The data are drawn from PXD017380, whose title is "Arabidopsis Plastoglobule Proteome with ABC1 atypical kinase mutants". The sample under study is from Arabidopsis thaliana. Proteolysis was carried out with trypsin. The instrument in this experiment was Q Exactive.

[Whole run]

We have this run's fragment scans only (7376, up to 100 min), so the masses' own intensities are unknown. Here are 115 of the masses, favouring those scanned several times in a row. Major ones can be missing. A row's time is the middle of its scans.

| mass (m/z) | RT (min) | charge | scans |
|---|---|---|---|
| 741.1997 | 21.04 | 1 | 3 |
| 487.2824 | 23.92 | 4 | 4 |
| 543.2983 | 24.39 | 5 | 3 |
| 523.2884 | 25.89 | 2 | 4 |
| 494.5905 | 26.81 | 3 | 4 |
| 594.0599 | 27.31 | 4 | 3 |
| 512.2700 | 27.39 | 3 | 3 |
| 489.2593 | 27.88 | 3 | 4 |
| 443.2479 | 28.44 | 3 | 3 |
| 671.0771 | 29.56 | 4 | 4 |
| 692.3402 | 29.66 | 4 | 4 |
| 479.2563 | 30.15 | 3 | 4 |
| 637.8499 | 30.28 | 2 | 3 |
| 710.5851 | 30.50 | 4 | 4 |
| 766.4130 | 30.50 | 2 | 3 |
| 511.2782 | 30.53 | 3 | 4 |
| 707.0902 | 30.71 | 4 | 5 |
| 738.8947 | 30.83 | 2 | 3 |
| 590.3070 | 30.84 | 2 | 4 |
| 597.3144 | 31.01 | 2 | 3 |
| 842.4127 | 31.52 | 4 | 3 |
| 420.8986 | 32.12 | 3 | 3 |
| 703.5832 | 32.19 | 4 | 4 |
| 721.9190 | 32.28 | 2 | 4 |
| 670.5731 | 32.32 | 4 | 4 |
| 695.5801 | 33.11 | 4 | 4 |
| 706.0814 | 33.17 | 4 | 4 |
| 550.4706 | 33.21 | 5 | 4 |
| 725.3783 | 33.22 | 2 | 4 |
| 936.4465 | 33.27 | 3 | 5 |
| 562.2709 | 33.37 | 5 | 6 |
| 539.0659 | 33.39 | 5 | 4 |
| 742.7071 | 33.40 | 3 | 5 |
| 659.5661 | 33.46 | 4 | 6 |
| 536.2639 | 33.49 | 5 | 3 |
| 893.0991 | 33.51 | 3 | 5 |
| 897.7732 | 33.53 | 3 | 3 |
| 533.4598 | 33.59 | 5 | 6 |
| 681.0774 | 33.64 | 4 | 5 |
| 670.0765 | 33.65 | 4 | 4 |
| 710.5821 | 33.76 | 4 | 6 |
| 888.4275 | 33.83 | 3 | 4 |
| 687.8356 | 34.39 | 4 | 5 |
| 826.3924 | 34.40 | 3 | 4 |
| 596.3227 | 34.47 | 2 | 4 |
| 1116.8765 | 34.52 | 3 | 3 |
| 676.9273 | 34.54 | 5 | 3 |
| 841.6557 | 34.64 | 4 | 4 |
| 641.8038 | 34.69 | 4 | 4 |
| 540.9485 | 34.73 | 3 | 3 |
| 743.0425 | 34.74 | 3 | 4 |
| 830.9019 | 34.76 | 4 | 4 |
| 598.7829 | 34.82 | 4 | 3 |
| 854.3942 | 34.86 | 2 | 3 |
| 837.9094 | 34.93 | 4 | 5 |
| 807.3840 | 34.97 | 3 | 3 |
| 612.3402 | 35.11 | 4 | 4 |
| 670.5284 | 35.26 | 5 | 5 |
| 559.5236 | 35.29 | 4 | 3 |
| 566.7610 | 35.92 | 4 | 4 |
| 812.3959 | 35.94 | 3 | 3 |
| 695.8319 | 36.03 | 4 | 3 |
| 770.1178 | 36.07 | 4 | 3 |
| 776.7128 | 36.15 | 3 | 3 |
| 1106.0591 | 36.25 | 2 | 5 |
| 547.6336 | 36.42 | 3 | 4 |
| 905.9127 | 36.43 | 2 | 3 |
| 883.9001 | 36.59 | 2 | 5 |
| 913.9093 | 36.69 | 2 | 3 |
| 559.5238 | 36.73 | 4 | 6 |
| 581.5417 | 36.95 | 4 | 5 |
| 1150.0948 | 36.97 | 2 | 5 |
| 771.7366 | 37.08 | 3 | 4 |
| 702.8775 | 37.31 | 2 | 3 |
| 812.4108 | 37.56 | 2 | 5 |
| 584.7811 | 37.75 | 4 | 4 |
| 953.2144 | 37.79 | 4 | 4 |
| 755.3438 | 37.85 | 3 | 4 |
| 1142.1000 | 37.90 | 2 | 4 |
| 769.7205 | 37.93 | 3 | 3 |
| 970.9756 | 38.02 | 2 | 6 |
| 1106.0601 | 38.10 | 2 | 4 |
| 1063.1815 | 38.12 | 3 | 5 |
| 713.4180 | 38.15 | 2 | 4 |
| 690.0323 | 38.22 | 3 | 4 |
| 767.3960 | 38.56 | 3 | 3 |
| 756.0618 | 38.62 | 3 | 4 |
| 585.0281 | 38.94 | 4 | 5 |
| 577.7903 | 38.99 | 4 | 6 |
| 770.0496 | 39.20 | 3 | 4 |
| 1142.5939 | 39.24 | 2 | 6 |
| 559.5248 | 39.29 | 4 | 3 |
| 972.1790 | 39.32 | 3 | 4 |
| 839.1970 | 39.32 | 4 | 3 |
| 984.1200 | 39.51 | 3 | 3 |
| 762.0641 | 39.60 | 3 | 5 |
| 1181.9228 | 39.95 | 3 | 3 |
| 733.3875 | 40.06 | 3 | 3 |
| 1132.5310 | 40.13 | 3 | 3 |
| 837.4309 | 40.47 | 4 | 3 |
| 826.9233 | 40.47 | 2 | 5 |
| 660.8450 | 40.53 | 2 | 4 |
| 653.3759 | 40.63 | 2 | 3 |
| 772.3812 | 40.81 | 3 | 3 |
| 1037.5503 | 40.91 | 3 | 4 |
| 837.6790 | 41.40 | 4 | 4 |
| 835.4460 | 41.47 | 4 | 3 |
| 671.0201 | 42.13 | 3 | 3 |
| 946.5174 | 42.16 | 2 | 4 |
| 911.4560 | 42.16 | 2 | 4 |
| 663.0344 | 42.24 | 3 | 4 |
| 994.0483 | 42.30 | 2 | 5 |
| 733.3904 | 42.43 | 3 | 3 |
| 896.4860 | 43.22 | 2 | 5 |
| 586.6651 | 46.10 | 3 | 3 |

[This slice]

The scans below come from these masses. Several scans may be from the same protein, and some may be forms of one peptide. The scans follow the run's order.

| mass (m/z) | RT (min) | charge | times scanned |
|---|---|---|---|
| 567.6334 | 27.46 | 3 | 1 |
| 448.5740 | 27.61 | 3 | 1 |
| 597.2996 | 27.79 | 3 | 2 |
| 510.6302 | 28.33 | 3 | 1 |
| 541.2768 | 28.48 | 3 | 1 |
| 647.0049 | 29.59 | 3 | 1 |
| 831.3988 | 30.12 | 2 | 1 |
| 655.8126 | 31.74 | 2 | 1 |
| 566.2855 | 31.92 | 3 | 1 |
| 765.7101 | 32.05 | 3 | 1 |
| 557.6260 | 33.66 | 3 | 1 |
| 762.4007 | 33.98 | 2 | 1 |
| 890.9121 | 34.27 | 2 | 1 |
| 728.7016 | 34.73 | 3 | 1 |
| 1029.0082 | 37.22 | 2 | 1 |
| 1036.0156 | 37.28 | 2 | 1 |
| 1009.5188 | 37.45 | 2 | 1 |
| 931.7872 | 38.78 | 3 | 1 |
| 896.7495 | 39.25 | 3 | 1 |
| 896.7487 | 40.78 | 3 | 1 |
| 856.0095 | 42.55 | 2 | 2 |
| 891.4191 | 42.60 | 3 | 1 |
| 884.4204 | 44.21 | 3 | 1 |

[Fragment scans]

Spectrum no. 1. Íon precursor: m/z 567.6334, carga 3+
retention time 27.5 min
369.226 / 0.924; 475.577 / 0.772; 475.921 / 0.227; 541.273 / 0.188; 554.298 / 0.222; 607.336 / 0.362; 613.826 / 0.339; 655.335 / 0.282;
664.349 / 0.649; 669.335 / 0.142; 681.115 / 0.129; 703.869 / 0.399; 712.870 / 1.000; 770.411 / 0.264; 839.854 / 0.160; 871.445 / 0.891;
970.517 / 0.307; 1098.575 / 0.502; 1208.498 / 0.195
Ranked matches:
  YLPTQQVTYHTPPR | 99%
Source protein: D-alanine-D-alanine ligase family (At3g08840, A0A1I9LPE3)
Fragment ions: {"369.226": "y(3)", "541.273": "y(9)-NH3^2", "554.298": "internal PTQQV", "607.336": "y(5)", "613.826": "y(10)^2", "655.335": "y(11)-H2O^2", "664.349": "y(11)^2", "703.869": "y(12)-H2O^2", "712.870": "y(12)^2", "871.445": "y(7)", "970.517": "y(8)", "1098.575": "y(9)"}

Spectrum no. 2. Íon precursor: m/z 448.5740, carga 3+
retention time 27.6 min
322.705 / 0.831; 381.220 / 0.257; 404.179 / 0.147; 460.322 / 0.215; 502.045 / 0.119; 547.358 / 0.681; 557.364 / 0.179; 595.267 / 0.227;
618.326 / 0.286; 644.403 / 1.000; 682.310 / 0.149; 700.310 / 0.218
Ranked matches:
  GSMHSLSPSLTVK | 60%
Source protein: D-alanine-D-alanine ligase family (At3g08840, A0A1I9LPE3), if the peptide is right
Fragment ions: {"322.705": "y(6)^2", "460.322": "y(4)", "595.267": "b(6)-H2O", "644.403": "y(6)", "682.310": "b(7)-H2O", "700.310": "b(7)"}

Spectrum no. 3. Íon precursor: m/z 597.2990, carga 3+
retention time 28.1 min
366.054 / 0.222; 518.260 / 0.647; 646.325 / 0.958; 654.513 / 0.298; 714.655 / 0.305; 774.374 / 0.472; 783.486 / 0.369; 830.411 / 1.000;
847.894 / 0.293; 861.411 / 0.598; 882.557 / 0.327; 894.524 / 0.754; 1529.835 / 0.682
Ranked matches:
  KLLEC[Carbamidomethyl]GEVSQQDIDR | 90%
Source protein: 2-oxoglutarate dehydrogenase, mitochondrial (At3g55410, F4IWV2)
Fragment ions: {"518.260": "y(4)", "646.325": "y(5)", "774.374": "y(6)", "830.411": "b(7)", "861.411": "y(7)"}

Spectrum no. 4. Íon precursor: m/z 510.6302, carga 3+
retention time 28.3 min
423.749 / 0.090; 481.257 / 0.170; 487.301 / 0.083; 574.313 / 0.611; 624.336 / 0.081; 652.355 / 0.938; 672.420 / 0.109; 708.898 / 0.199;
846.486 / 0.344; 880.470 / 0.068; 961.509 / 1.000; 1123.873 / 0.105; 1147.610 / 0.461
Ranked matches:
  IIGVSVDSSGKQALR | 99%
Source protein: Glycine dehydrogenase (decarboxylating) 2, mitochondrial (GLDP2, O80988)
Fragment ions: {"423.749": "y(8)^2", "481.257": "y(9)^2", "487.301": "y(4)", "574.313": "y(11)^2", "652.355": "y(13)^2", "672.420": "y(6)", "708.898": "y(14)^2", "846.486": "y(8)", "961.509": "y(9)", "1147.610": "y(11)"}

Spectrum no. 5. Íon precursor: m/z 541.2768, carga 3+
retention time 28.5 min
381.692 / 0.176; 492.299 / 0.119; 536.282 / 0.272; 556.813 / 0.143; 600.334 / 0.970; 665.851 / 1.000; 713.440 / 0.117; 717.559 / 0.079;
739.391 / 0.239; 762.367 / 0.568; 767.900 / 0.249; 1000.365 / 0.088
Ranked matches:
  SGFMSENRPVQTLR | 99%
Source protein: 2-oxoglutarate dehydrogenase, mitochondrial (At3g55410, F4IWV2)
Fragment ions: {"492.299": "y(8)^2", "556.813": "y(9)^2", "600.334": "y(10)^2", "665.851": "y(11)^2", "713.440": "y(6)", "739.391": "y(12)^2", "767.900": "y(13)^2"}

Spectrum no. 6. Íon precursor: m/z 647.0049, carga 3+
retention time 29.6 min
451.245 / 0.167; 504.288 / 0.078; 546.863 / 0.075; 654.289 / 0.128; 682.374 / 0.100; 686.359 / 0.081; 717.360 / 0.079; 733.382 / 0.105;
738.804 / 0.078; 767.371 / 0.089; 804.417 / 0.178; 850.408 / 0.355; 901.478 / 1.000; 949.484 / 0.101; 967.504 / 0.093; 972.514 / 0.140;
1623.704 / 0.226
Ranked matches:
  GVHTGDSITVAPAQTLTDR | 90%
Source protein: Carbamoyl phosphate synthase arginine-specific large chain, chloroplastic (CARB, Q42601)
Fragment ions: {"451.245": "y(8)^2", "504.288": "y(4)", "654.289": "b(7)", "733.382": "y(6)", "767.371": "b(8)", "804.417": "y(7)", "850.408": "b(9)-H2O", "901.478": "y(8)", "949.484": "b(10)-H2O", "972.514": "y(9)"}

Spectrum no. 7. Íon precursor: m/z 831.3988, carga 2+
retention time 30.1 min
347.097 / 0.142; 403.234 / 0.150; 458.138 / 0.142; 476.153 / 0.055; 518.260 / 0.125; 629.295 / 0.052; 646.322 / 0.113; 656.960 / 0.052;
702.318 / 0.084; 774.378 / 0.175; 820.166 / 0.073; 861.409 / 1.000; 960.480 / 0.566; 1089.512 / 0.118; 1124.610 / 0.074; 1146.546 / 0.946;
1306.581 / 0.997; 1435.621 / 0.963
Against scan 3, the neutral mass is about 128.09 Da lighter. Recurring here: that scan's y(4), y(5), y(6) and y(7). Moved by the same mass: scan 3's b(7) to 702.318 (b(6) here).
Ranked matches:
  LLEC[Carbamidomethyl]GEVSQQDIDR | 99%
Source protein: 2-oxoglutarate dehydrogenase, mitochondrial (At3g55410, F4IWV2)
Fragment ions: {"403.234": "y(3)", "518.260": "y(4)", "629.295": "y(5)-NH3", "646.322": "y(5)", "702.318": "b(6)", "774.378": "y(6)", "861.409": "y(7)", "960.480": "y(8)", "1089.512": "y(9)", "1146.546": "y(10)", "1306.581": "y(11)", "1435.621": "y(12)"}

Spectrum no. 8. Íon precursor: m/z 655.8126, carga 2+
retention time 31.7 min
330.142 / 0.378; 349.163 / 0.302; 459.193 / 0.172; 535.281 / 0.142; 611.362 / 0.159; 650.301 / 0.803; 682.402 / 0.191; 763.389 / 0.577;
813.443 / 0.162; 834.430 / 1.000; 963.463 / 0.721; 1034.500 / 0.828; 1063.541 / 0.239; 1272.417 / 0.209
Ranked matches:
  EFAEAIDSVSDK | 99%
Source protein: Presequence protease 2, chloroplastic/mitochondrial (PREP2, Q8VY06)
Fragment ions: {"330.142": "b(3)-H2O", "459.193": "b(4)-H2O", "535.281": "y(5)", "650.301": "y(6)", "763.389": "y(7)", "834.430": "y(8)", "963.463": "y(9)", "1034.500": "y(10)"}

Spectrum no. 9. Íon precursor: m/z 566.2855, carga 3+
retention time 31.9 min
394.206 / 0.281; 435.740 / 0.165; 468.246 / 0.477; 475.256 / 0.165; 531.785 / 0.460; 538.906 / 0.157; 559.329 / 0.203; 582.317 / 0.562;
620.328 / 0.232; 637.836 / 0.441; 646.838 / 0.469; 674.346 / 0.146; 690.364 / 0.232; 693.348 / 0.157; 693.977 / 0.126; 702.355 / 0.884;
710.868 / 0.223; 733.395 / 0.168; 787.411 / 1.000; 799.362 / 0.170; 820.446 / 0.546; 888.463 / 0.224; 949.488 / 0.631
Ranked matches:
  EFQETLESLKEESK | 99%
Source protein: Probable starch synthase 4, chloroplastic/amyloplastic (SS4, Q0WVX5)
Fragment ions: {"475.256": "y(8)^2", "531.785": "y(9)^2", "582.317": "y(10)^2", "620.328": "y(5)", "637.836": "y(11)-H2O^2", "646.838": "y(11)^2", "702.355": "y(12)-NH3^2", "710.868": "y(12)^2", "820.446": "y(7)", "949.488": "y(8)"}

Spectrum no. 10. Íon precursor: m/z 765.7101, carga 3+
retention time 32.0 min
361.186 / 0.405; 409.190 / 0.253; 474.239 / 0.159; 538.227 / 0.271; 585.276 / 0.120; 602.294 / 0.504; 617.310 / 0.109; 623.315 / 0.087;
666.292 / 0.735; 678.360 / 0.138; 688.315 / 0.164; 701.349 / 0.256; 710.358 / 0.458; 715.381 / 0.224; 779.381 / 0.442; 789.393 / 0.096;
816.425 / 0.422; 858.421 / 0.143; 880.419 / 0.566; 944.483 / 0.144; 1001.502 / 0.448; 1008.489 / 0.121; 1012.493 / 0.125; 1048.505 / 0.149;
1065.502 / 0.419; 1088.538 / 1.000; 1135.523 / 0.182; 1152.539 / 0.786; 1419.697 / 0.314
Ranked matches:
  NFVGQAATSPGISGQTIQESM[Oxidation]R | 99%
Source protein: 2-oxoglutarate dehydrogenase, mitochondrial (At3g55410, F4IWV2)
Fragment ions: {"361.186": "b(3)", "409.190": "y(3)", "538.227": "y(4)", "602.294": "y(5)-CH4SO", "617.310": "b(6)", "666.292": "y(5)", "701.349": "y(13)-H2O^2", "710.358": "y(13)^2", "715.381": "y(6)-CH4SO", "779.381": "y(6)", "789.393": "b(8)", "816.425": "y(7)-CH4SO", "858.421": "b(9)-H2O", "880.419": "y(7)", "944.483": "y(8)-CH4SO", "1001.502": "y(9)-CH4SO", "1008.489": "y(8)", "1012.493": "b(11)-H2O", "1065.502": "y(9)", "1088.538": "y(10)-CH4SO", "1135.523": "y(10)-NH3", "1152.539": "y(10)", "1419.697": "y(13)"}

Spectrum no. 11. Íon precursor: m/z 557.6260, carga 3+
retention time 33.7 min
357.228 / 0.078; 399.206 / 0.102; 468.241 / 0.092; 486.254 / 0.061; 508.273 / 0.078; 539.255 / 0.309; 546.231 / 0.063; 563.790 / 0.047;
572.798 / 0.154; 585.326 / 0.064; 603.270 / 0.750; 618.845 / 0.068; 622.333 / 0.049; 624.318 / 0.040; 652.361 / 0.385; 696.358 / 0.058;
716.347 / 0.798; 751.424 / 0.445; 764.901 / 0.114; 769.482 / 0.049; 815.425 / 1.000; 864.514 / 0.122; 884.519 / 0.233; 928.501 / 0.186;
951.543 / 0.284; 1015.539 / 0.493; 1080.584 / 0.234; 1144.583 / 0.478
Ranked matches:
  AADLGVESIVIGM[Oxidation]SHR | 99%
Source protein: 2-oxoglutarate dehydrogenase, mitochondrial (At3g55410, F4IWV2)
Fragment ions: {"399.206": "y(3)", "508.273": "y(9)^2", "563.790": "y(10)-H2O^2", "572.798": "y(10)^2", "603.270": "y(5)", "622.333": "y(11)^2", "716.347": "y(6)", "751.424": "y(7)-CH4SO", "764.901": "y(14)^2", "815.425": "y(7)", "864.514": "y(8)-CH4SO", "928.501": "y(8)", "951.543": "y(9)-CH4SO", "1015.539": "y(9)", "1080.584": "y(10)-CH4SO", "1144.583": "y(10)"}

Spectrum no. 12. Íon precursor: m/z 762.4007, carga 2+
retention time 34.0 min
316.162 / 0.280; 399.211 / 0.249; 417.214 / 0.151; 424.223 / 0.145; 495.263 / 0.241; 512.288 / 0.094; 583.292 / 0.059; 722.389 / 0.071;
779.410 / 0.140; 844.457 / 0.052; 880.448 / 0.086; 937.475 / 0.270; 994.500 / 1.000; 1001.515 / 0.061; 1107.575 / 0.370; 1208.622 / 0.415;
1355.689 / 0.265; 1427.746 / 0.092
Ranked matches:
  PAFTLGGTGGGIAYNK | 99%
Source protein: Carbamoyl phosphate synthase arginine-specific large chain, chloroplastic (CARB, Q42601)
Fragment ions: {"316.162": "b(3)", "417.214": "b(4)", "424.223": "y(3)", "495.263": "y(4)", "512.288": "b(5)-H2O", "722.389": "y(7)", "779.410": "y(8)", "880.448": "y(9)", "937.475": "y(10)", "994.500": "y(11)", "1107.575": "y(12)", "1208.622": "y(13)", "1355.689": "y(14)"}

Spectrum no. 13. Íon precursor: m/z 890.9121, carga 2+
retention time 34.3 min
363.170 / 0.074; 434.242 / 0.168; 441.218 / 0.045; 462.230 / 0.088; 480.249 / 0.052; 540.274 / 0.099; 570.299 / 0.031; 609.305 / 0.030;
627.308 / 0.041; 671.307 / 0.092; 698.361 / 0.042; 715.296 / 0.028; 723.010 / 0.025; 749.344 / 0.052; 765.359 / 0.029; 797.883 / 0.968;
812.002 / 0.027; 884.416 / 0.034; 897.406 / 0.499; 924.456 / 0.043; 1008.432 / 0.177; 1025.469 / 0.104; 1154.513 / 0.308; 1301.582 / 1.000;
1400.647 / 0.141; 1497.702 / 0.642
Ranked matches:
  EGPPVFEQPEMTYEK | 99%
Source protein: Ribulose bisphosphate carboxylase/oxygenase activase, chloroplastic (RCA, P10896)
Fragment ions: {"363.170": "b(4)-H2O", "480.249": "b(5)", "540.274": "y(4)", "570.299": "internal PPVFE", "609.305": "b(6)-H2O", "627.308": "b(6)", "671.307": "y(5)", "749.344": "y(12)^2", "797.883": "y(13)^2", "884.416": "b(8)", "897.406": "y(7)", "1008.432": "y(8)-NH3", "1025.469": "y(8)", "1154.513": "y(9)", "1301.582": "y(10)", "1400.647": "y(11)", "1497.702": "y(12)"}

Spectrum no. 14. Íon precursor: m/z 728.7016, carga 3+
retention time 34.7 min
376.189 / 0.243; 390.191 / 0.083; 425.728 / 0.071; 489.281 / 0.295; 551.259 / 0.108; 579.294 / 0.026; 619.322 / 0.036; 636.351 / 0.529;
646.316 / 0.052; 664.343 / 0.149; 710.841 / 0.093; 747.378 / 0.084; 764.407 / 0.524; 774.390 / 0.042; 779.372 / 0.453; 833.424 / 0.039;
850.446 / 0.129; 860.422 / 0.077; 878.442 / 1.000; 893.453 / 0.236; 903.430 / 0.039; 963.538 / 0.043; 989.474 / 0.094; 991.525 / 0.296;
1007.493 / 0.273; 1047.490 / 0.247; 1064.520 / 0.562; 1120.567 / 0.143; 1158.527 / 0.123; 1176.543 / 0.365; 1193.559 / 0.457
Ranked matches:
  IGNNEPSELAIH[Oxidation]ENAYGLAR | 20%
  IGNNEP[Oxidation]SELAIHENAYGLAR | 15%
Source protein: a variant or close relative of Fructose-bisphosphate aldolase 6, cytosolic (FBA6, Q9SJQ9), if the peptide is right
Fragment ions, taking the likeliest candidate: {"646.316": "b(12)^2", "710.841": "b(13)^2", "747.378": "y(7)-NH3", "764.407": "y(7)", "893.453": "y(8)", "1007.493": "y(18)^2", "1120.567": "b(11)-H2O"}

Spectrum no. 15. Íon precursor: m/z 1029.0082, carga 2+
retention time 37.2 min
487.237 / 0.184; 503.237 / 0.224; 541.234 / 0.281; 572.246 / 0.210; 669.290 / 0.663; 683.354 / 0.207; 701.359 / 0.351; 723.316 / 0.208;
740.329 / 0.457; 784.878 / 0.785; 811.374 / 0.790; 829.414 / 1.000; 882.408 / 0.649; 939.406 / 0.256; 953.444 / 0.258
Ranked matches:
  NLVC[Carbamidomethyl]TLQPANEEQAAAAVSA | 60%
Source protein: Glycine dehydrogenase (decarboxylating) 2, mitochondrial (GLDP2, O80988), if the peptide is right
Fragment ions: {"487.237": "b(4)", "683.354": "b(6)-H2O", "701.359": "b(6)", "829.414": "b(7)"}

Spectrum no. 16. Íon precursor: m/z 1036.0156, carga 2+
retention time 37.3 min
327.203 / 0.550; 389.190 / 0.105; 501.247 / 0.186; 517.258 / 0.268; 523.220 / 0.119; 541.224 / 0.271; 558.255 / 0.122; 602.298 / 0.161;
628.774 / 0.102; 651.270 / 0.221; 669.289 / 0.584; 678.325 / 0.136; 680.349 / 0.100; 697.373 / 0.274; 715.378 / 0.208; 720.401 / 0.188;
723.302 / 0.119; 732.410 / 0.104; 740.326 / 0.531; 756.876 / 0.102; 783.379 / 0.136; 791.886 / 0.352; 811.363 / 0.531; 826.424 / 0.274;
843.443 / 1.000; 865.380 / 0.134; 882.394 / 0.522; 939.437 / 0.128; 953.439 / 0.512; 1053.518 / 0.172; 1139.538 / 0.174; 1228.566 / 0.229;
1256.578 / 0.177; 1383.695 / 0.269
Ranked matches:
  NLVC[Propionamide]TLQPANEEQAAAAVSA | 40%
Source protein: Glycine dehydrogenase (decarboxylating) 2, mitochondrial (GLDP2, O80988), if the peptide is right
Fragment ions: {"327.203": "b(3)", "501.247": "b(4)", "541.224": "internal PANEE", "602.298": "b(5)", "697.373": "b(6)-H2O", "715.378": "b(6)", "826.424": "b(7)-NH3", "843.443": "b(7)", "1228.566": "y(13)"}

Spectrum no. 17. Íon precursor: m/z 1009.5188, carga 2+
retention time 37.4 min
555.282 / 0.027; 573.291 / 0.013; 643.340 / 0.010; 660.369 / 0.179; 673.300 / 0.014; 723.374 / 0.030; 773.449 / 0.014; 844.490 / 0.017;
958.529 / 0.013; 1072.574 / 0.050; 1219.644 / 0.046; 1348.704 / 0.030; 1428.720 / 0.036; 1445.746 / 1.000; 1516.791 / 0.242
Ranked matches:
  TAESLAPEFNNAIPSSLTR | 99%
Source protein: Glycine dehydrogenase (decarboxylating) 2, mitochondrial (GLDP2, O80988)
Fragment ions: {"555.282": "b(6)-H2O", "573.291": "b(6)", "643.340": "y(6)-NH3", "660.369": "y(6)", "673.300": "internal PEFNNA", "723.374": "y(13)^2", "773.449": "y(7)", "844.490": "y(8)", "958.529": "y(9)", "1072.574": "y(10)", "1219.644": "y(11)", "1348.704": "y(12)", "1428.720": "y(13)-NH3", "1445.746": "y(13)", "1516.791": "y(14)"}

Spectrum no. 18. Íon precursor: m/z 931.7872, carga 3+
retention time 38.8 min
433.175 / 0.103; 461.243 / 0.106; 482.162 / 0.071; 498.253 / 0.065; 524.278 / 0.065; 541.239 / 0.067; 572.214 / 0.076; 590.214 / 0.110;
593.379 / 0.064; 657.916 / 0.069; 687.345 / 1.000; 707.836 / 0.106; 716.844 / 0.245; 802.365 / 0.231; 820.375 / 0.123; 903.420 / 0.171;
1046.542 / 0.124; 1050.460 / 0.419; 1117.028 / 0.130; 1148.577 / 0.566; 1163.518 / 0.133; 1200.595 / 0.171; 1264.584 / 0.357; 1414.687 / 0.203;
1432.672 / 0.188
Ranked matches:
  EEGYEVILINSNPATIM[Oxidation]TDPETANR | 90%
Source protein: Carbamoyl phosphate synthase arginine-specific large chain, chloroplastic (CARB, Q42601)
Fragment ions: {"461.243": "y(4)", "590.214": "b(5)-H2O", "687.345": "y(6)", "707.836": "y(13)-H2O^2", "716.844": "y(13)^2", "802.365": "y(7)", "820.375": "b(7)", "903.420": "y(8)", "1046.542": "b(9)", "1050.460": "y(9)", "1163.518": "y(10)", "1200.595": "y(11)-CH4SO", "1264.584": "y(11)", "1414.687": "y(13)-H2O", "1432.672": "y(13)"}

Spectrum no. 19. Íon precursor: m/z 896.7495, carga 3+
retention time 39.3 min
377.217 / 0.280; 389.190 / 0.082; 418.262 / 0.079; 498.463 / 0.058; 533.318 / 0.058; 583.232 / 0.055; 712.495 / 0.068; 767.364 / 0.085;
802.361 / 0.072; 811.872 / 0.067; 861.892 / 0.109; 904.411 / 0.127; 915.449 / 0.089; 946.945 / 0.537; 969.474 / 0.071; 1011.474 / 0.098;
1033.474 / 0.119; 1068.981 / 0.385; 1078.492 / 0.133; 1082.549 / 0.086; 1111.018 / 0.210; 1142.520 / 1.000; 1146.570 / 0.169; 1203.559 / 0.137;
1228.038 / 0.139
Ranked matches:
  FSGIFDEGLTESQMIEHM[Oxidation]SDLASK | 90%
Source protein: Glycine dehydrogenase (decarboxylating) 2, mitochondrial (GLDP2, O80988)
Fragment ions: {"418.262": "y(4)", "767.364": "y(7)", "802.361": "y(14)-H2O^2", "861.892": "y(15)^2", "904.411": "y(8)", "946.945": "y(17)^2", "969.474": "y(9)-CH4SO", "1011.474": "y(18)^2", "1033.474": "y(9)", "1068.981": "y(19)^2", "1078.492": "b(19)^2", "1082.549": "y(10)-CH4SO", "1142.520": "y(20)^2", "1146.570": "y(10)", "1228.038": "b(22)^2"}

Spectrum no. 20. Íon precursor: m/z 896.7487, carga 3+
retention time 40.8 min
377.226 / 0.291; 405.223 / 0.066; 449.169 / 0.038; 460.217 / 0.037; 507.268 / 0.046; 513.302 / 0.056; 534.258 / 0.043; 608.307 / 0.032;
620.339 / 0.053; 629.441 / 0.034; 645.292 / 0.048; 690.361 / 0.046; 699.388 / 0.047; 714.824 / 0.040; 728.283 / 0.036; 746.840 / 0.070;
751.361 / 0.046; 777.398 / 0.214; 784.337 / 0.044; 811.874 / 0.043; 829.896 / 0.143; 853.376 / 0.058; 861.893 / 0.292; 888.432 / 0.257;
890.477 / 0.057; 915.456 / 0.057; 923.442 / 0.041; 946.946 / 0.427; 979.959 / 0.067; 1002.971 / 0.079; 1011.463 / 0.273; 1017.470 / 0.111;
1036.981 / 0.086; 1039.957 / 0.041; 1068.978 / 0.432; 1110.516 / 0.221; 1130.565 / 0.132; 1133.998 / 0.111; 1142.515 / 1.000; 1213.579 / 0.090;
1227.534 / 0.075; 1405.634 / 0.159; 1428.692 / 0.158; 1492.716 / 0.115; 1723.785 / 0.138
Same precursor as scan 19, but 2 min later. A modification may sit on another residue here, which would move the fragments between the two sites. The peaks in common include scan 19's y(15)^2, y(17)^2, y(18)^2, y(19)^2 and y(20)^2.
Ranked matches:
  FSGIFDEGLTESQM[Oxidation]IEHMSDLASK | 99%
Source protein: Glycine dehydrogenase (decarboxylating) 2, mitochondrial (GLDP2, O80988)
Fragment ions: {"449.169": "internal FDEG", "746.840": "y(13)^2", "751.361": "y(7)", "829.896": "y(15)-CH4SO^2", "853.376": "b(8)", "861.893": "y(15)^2", "888.432": "y(8)", "946.946": "y(17)^2", "1011.463": "y(18)^2", "1017.470": "y(9)", "1036.981": "y(19)-CH4SO^2", "1068.978": "y(19)^2", "1110.516": "y(20)-CH4SO^2", "1130.565": "y(10)", "1133.998": "y(20)-NH3^2", "1142.515": "y(20)^2", "1405.634": "y(12)", "1428.692": "y(13)-CH4SO"}

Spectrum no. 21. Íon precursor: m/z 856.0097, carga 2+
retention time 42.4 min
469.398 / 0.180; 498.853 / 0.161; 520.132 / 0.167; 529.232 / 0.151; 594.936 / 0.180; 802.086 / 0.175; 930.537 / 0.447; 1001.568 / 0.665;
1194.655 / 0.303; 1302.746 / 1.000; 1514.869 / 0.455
Ranked matches:
  VPVITTVAGALATAEGIK | 60%
Source protein: Carbamoyl phosphate synthase arginine-specific large chain, chloroplastic (CARB, Q42601), if the peptide is right
Fragment ions: {"930.537": "y(10)", "1001.568": "y(11)", "1302.746": "y(14)", "1514.869": "y(16)"}

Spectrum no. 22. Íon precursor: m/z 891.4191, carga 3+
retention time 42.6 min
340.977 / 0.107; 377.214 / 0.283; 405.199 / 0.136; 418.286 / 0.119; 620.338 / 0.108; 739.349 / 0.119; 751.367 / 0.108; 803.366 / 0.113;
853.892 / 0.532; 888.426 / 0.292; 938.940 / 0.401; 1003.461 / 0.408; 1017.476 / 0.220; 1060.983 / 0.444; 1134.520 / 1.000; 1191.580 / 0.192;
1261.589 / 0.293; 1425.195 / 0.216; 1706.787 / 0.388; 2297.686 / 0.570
Compared with scan 20, the neutral mass is about 15.99 Da lighter. The peaks in common include scan 20's y(7), y(8) and y(9). Moved by the same mass, divided by the ion's charge: that scan's y(15)^2 to 853.892, y(17)^2 to 938.940, y(18)^2 to 1003.461, y(19)^2 to 1060.983, y(20)^2 to 1134.520.
Ranked matches:
  FSGIFDEGLTESQMIEHMSDLASK | 90%
Source protein: Glycine dehydrogenase (decarboxylating) 2, mitochondrial (GLDP2, O80988)
Fragment ions: {"751.367": "y(7)", "803.366": "y(14)^2", "853.892": "y(15)^2", "888.426": "y(8)", "938.940": "y(17)^2", "1003.461": "y(18)^2", "1017.476": "y(9)", "1060.983": "y(19)^2", "1134.520": "y(20)^2", "1261.589": "y(11)", "1706.787": "y(15)"}

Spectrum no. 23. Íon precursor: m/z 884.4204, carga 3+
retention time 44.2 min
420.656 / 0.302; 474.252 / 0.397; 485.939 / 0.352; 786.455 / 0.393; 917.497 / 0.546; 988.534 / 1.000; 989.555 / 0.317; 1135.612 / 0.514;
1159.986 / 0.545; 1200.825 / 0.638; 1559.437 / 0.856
Ranked matches:
  STGEVM[Oxidation]SISSEFSSAFAMAQIAAGQK | 60%
Source protein: Carbamoyl phosphate synthase arginine-specific large chain, chloroplastic (CARB, Q42601), if the peptide is right
Fragment ions: {"786.455": "y(8)", "917.497": "y(9)", "988.534": "y(10)", "1135.612": "y(11)"}

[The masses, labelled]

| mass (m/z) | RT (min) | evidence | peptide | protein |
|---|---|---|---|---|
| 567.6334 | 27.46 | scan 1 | YLPTQQVTYHTPPR | D-alanine-D-alanine ligase family (A0A1I9LPE3) |
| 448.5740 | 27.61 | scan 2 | GSMHSLSPSLTVK (uncertain) | D-alanine-D-alanine ligase family (A0A1I9LPE3), if the peptide is right |
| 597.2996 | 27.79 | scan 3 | KLLEC[Carbamidomethyl]GEVSQQDIDR | 2-oxoglutarate dehydrogenase, mitochondrial (F4IWV2) |
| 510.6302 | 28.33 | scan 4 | IIGVSVDSSGKQALR | GLDP2 |
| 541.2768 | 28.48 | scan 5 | SGFMSENRPVQTLR | 2-oxoglutarate dehydrogenase, mitochondrial (F4IWV2) |
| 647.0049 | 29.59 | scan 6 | GVHTGDSITVAPAQTLTDR | CARB |
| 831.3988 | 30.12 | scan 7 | LLEC[Carbamidomethyl]GEVSQQDIDR | 2-oxoglutarate dehydrogenase, mitochondrial (F4IWV2) |
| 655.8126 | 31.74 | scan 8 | EFAEAIDSVSDK | PREP2 |
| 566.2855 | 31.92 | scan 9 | EFQETLESLKEESK | SS4 |
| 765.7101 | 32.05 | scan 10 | NFVGQAATSPGISGQTIQESM[Oxidation]R | 2-oxoglutarate dehydrogenase, mitochondrial (F4IWV2) |
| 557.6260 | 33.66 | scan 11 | AADLGVESIVIGM[Oxidation]SHR | 2-oxoglutarate dehydrogenase, mitochondrial (F4IWV2) |
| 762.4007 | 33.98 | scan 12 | PAFTLGGTGGGIAYNK | CARB |
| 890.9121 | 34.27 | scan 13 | EGPPVFEQPEMTYEK | RCA |
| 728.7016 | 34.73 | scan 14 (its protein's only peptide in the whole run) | IGNNEPSELAIH[Oxidation]ENAYGLAR (only a guess) | a variant or close relative of FBA6, if the peptide is right (rests on one peptide) |
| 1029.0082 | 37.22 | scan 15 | NLVC[Carbamidomethyl]TLQPANEEQAAAAVSA (uncertain) | GLDP2, if the peptide is right |
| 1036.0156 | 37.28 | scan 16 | NLVC[Propionamide]TLQPANEEQAAAAVSA (only a guess) | GLDP2, if the peptide is right |
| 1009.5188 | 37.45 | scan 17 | TAESLAPEFNNAIPSSLTR | GLDP2 |
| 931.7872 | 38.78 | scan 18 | EEGYEVILINSNPATIM[Oxidation]TDPETANR | CARB |
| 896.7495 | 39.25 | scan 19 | FSGIFDEGLTESQMIEHM[Oxidation]SDLASK | GLDP2 |
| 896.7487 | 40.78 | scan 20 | FSGIFDEGLTESQM[Oxidation]IEHMSDLASK | GLDP2 |
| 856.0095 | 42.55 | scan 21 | VPVITTVAGALATAEGIK (uncertain) | CARB, if the peptide is right |
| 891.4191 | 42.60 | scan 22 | FSGIFDEGLTESQMIEHMSDLASK | GLDP2 |
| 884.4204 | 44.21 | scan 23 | STGEVM[Oxidation]SISSEFSSAFAMAQIAAGQK (uncertain) | CARB, if the peptide is right |

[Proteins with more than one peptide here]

- Scans 3, 5, 7, 10 and 11: 5 peptides of 2-oxoglutarate dehydrogenase, mitochondrial (At3g55410, F4IWV2). These scans cover residues 99-120, 176-189, 282-297 and 531-545 of its 1017 residues.
- Scans 4, 17, 19, 20 and 22: 3 peptides of Glycine dehydrogenase (decarboxylating) 2, mitochondrial (GLDP2, O80988). These scans cover residues 127-150, 374-388 and 523-541 of its 1044 residues. Scans 15 and 16 may belong here too.
- Scans 6, 12 and 18: 3 peptides of Carbamoyl phosphate synthase arginine-specific large chain, chloroplastic (CARB, Q42601). These scans cover residues 130-154, 262-277 and 333-351 of its 1187 residues. Scans 21 and 23 may belong here too.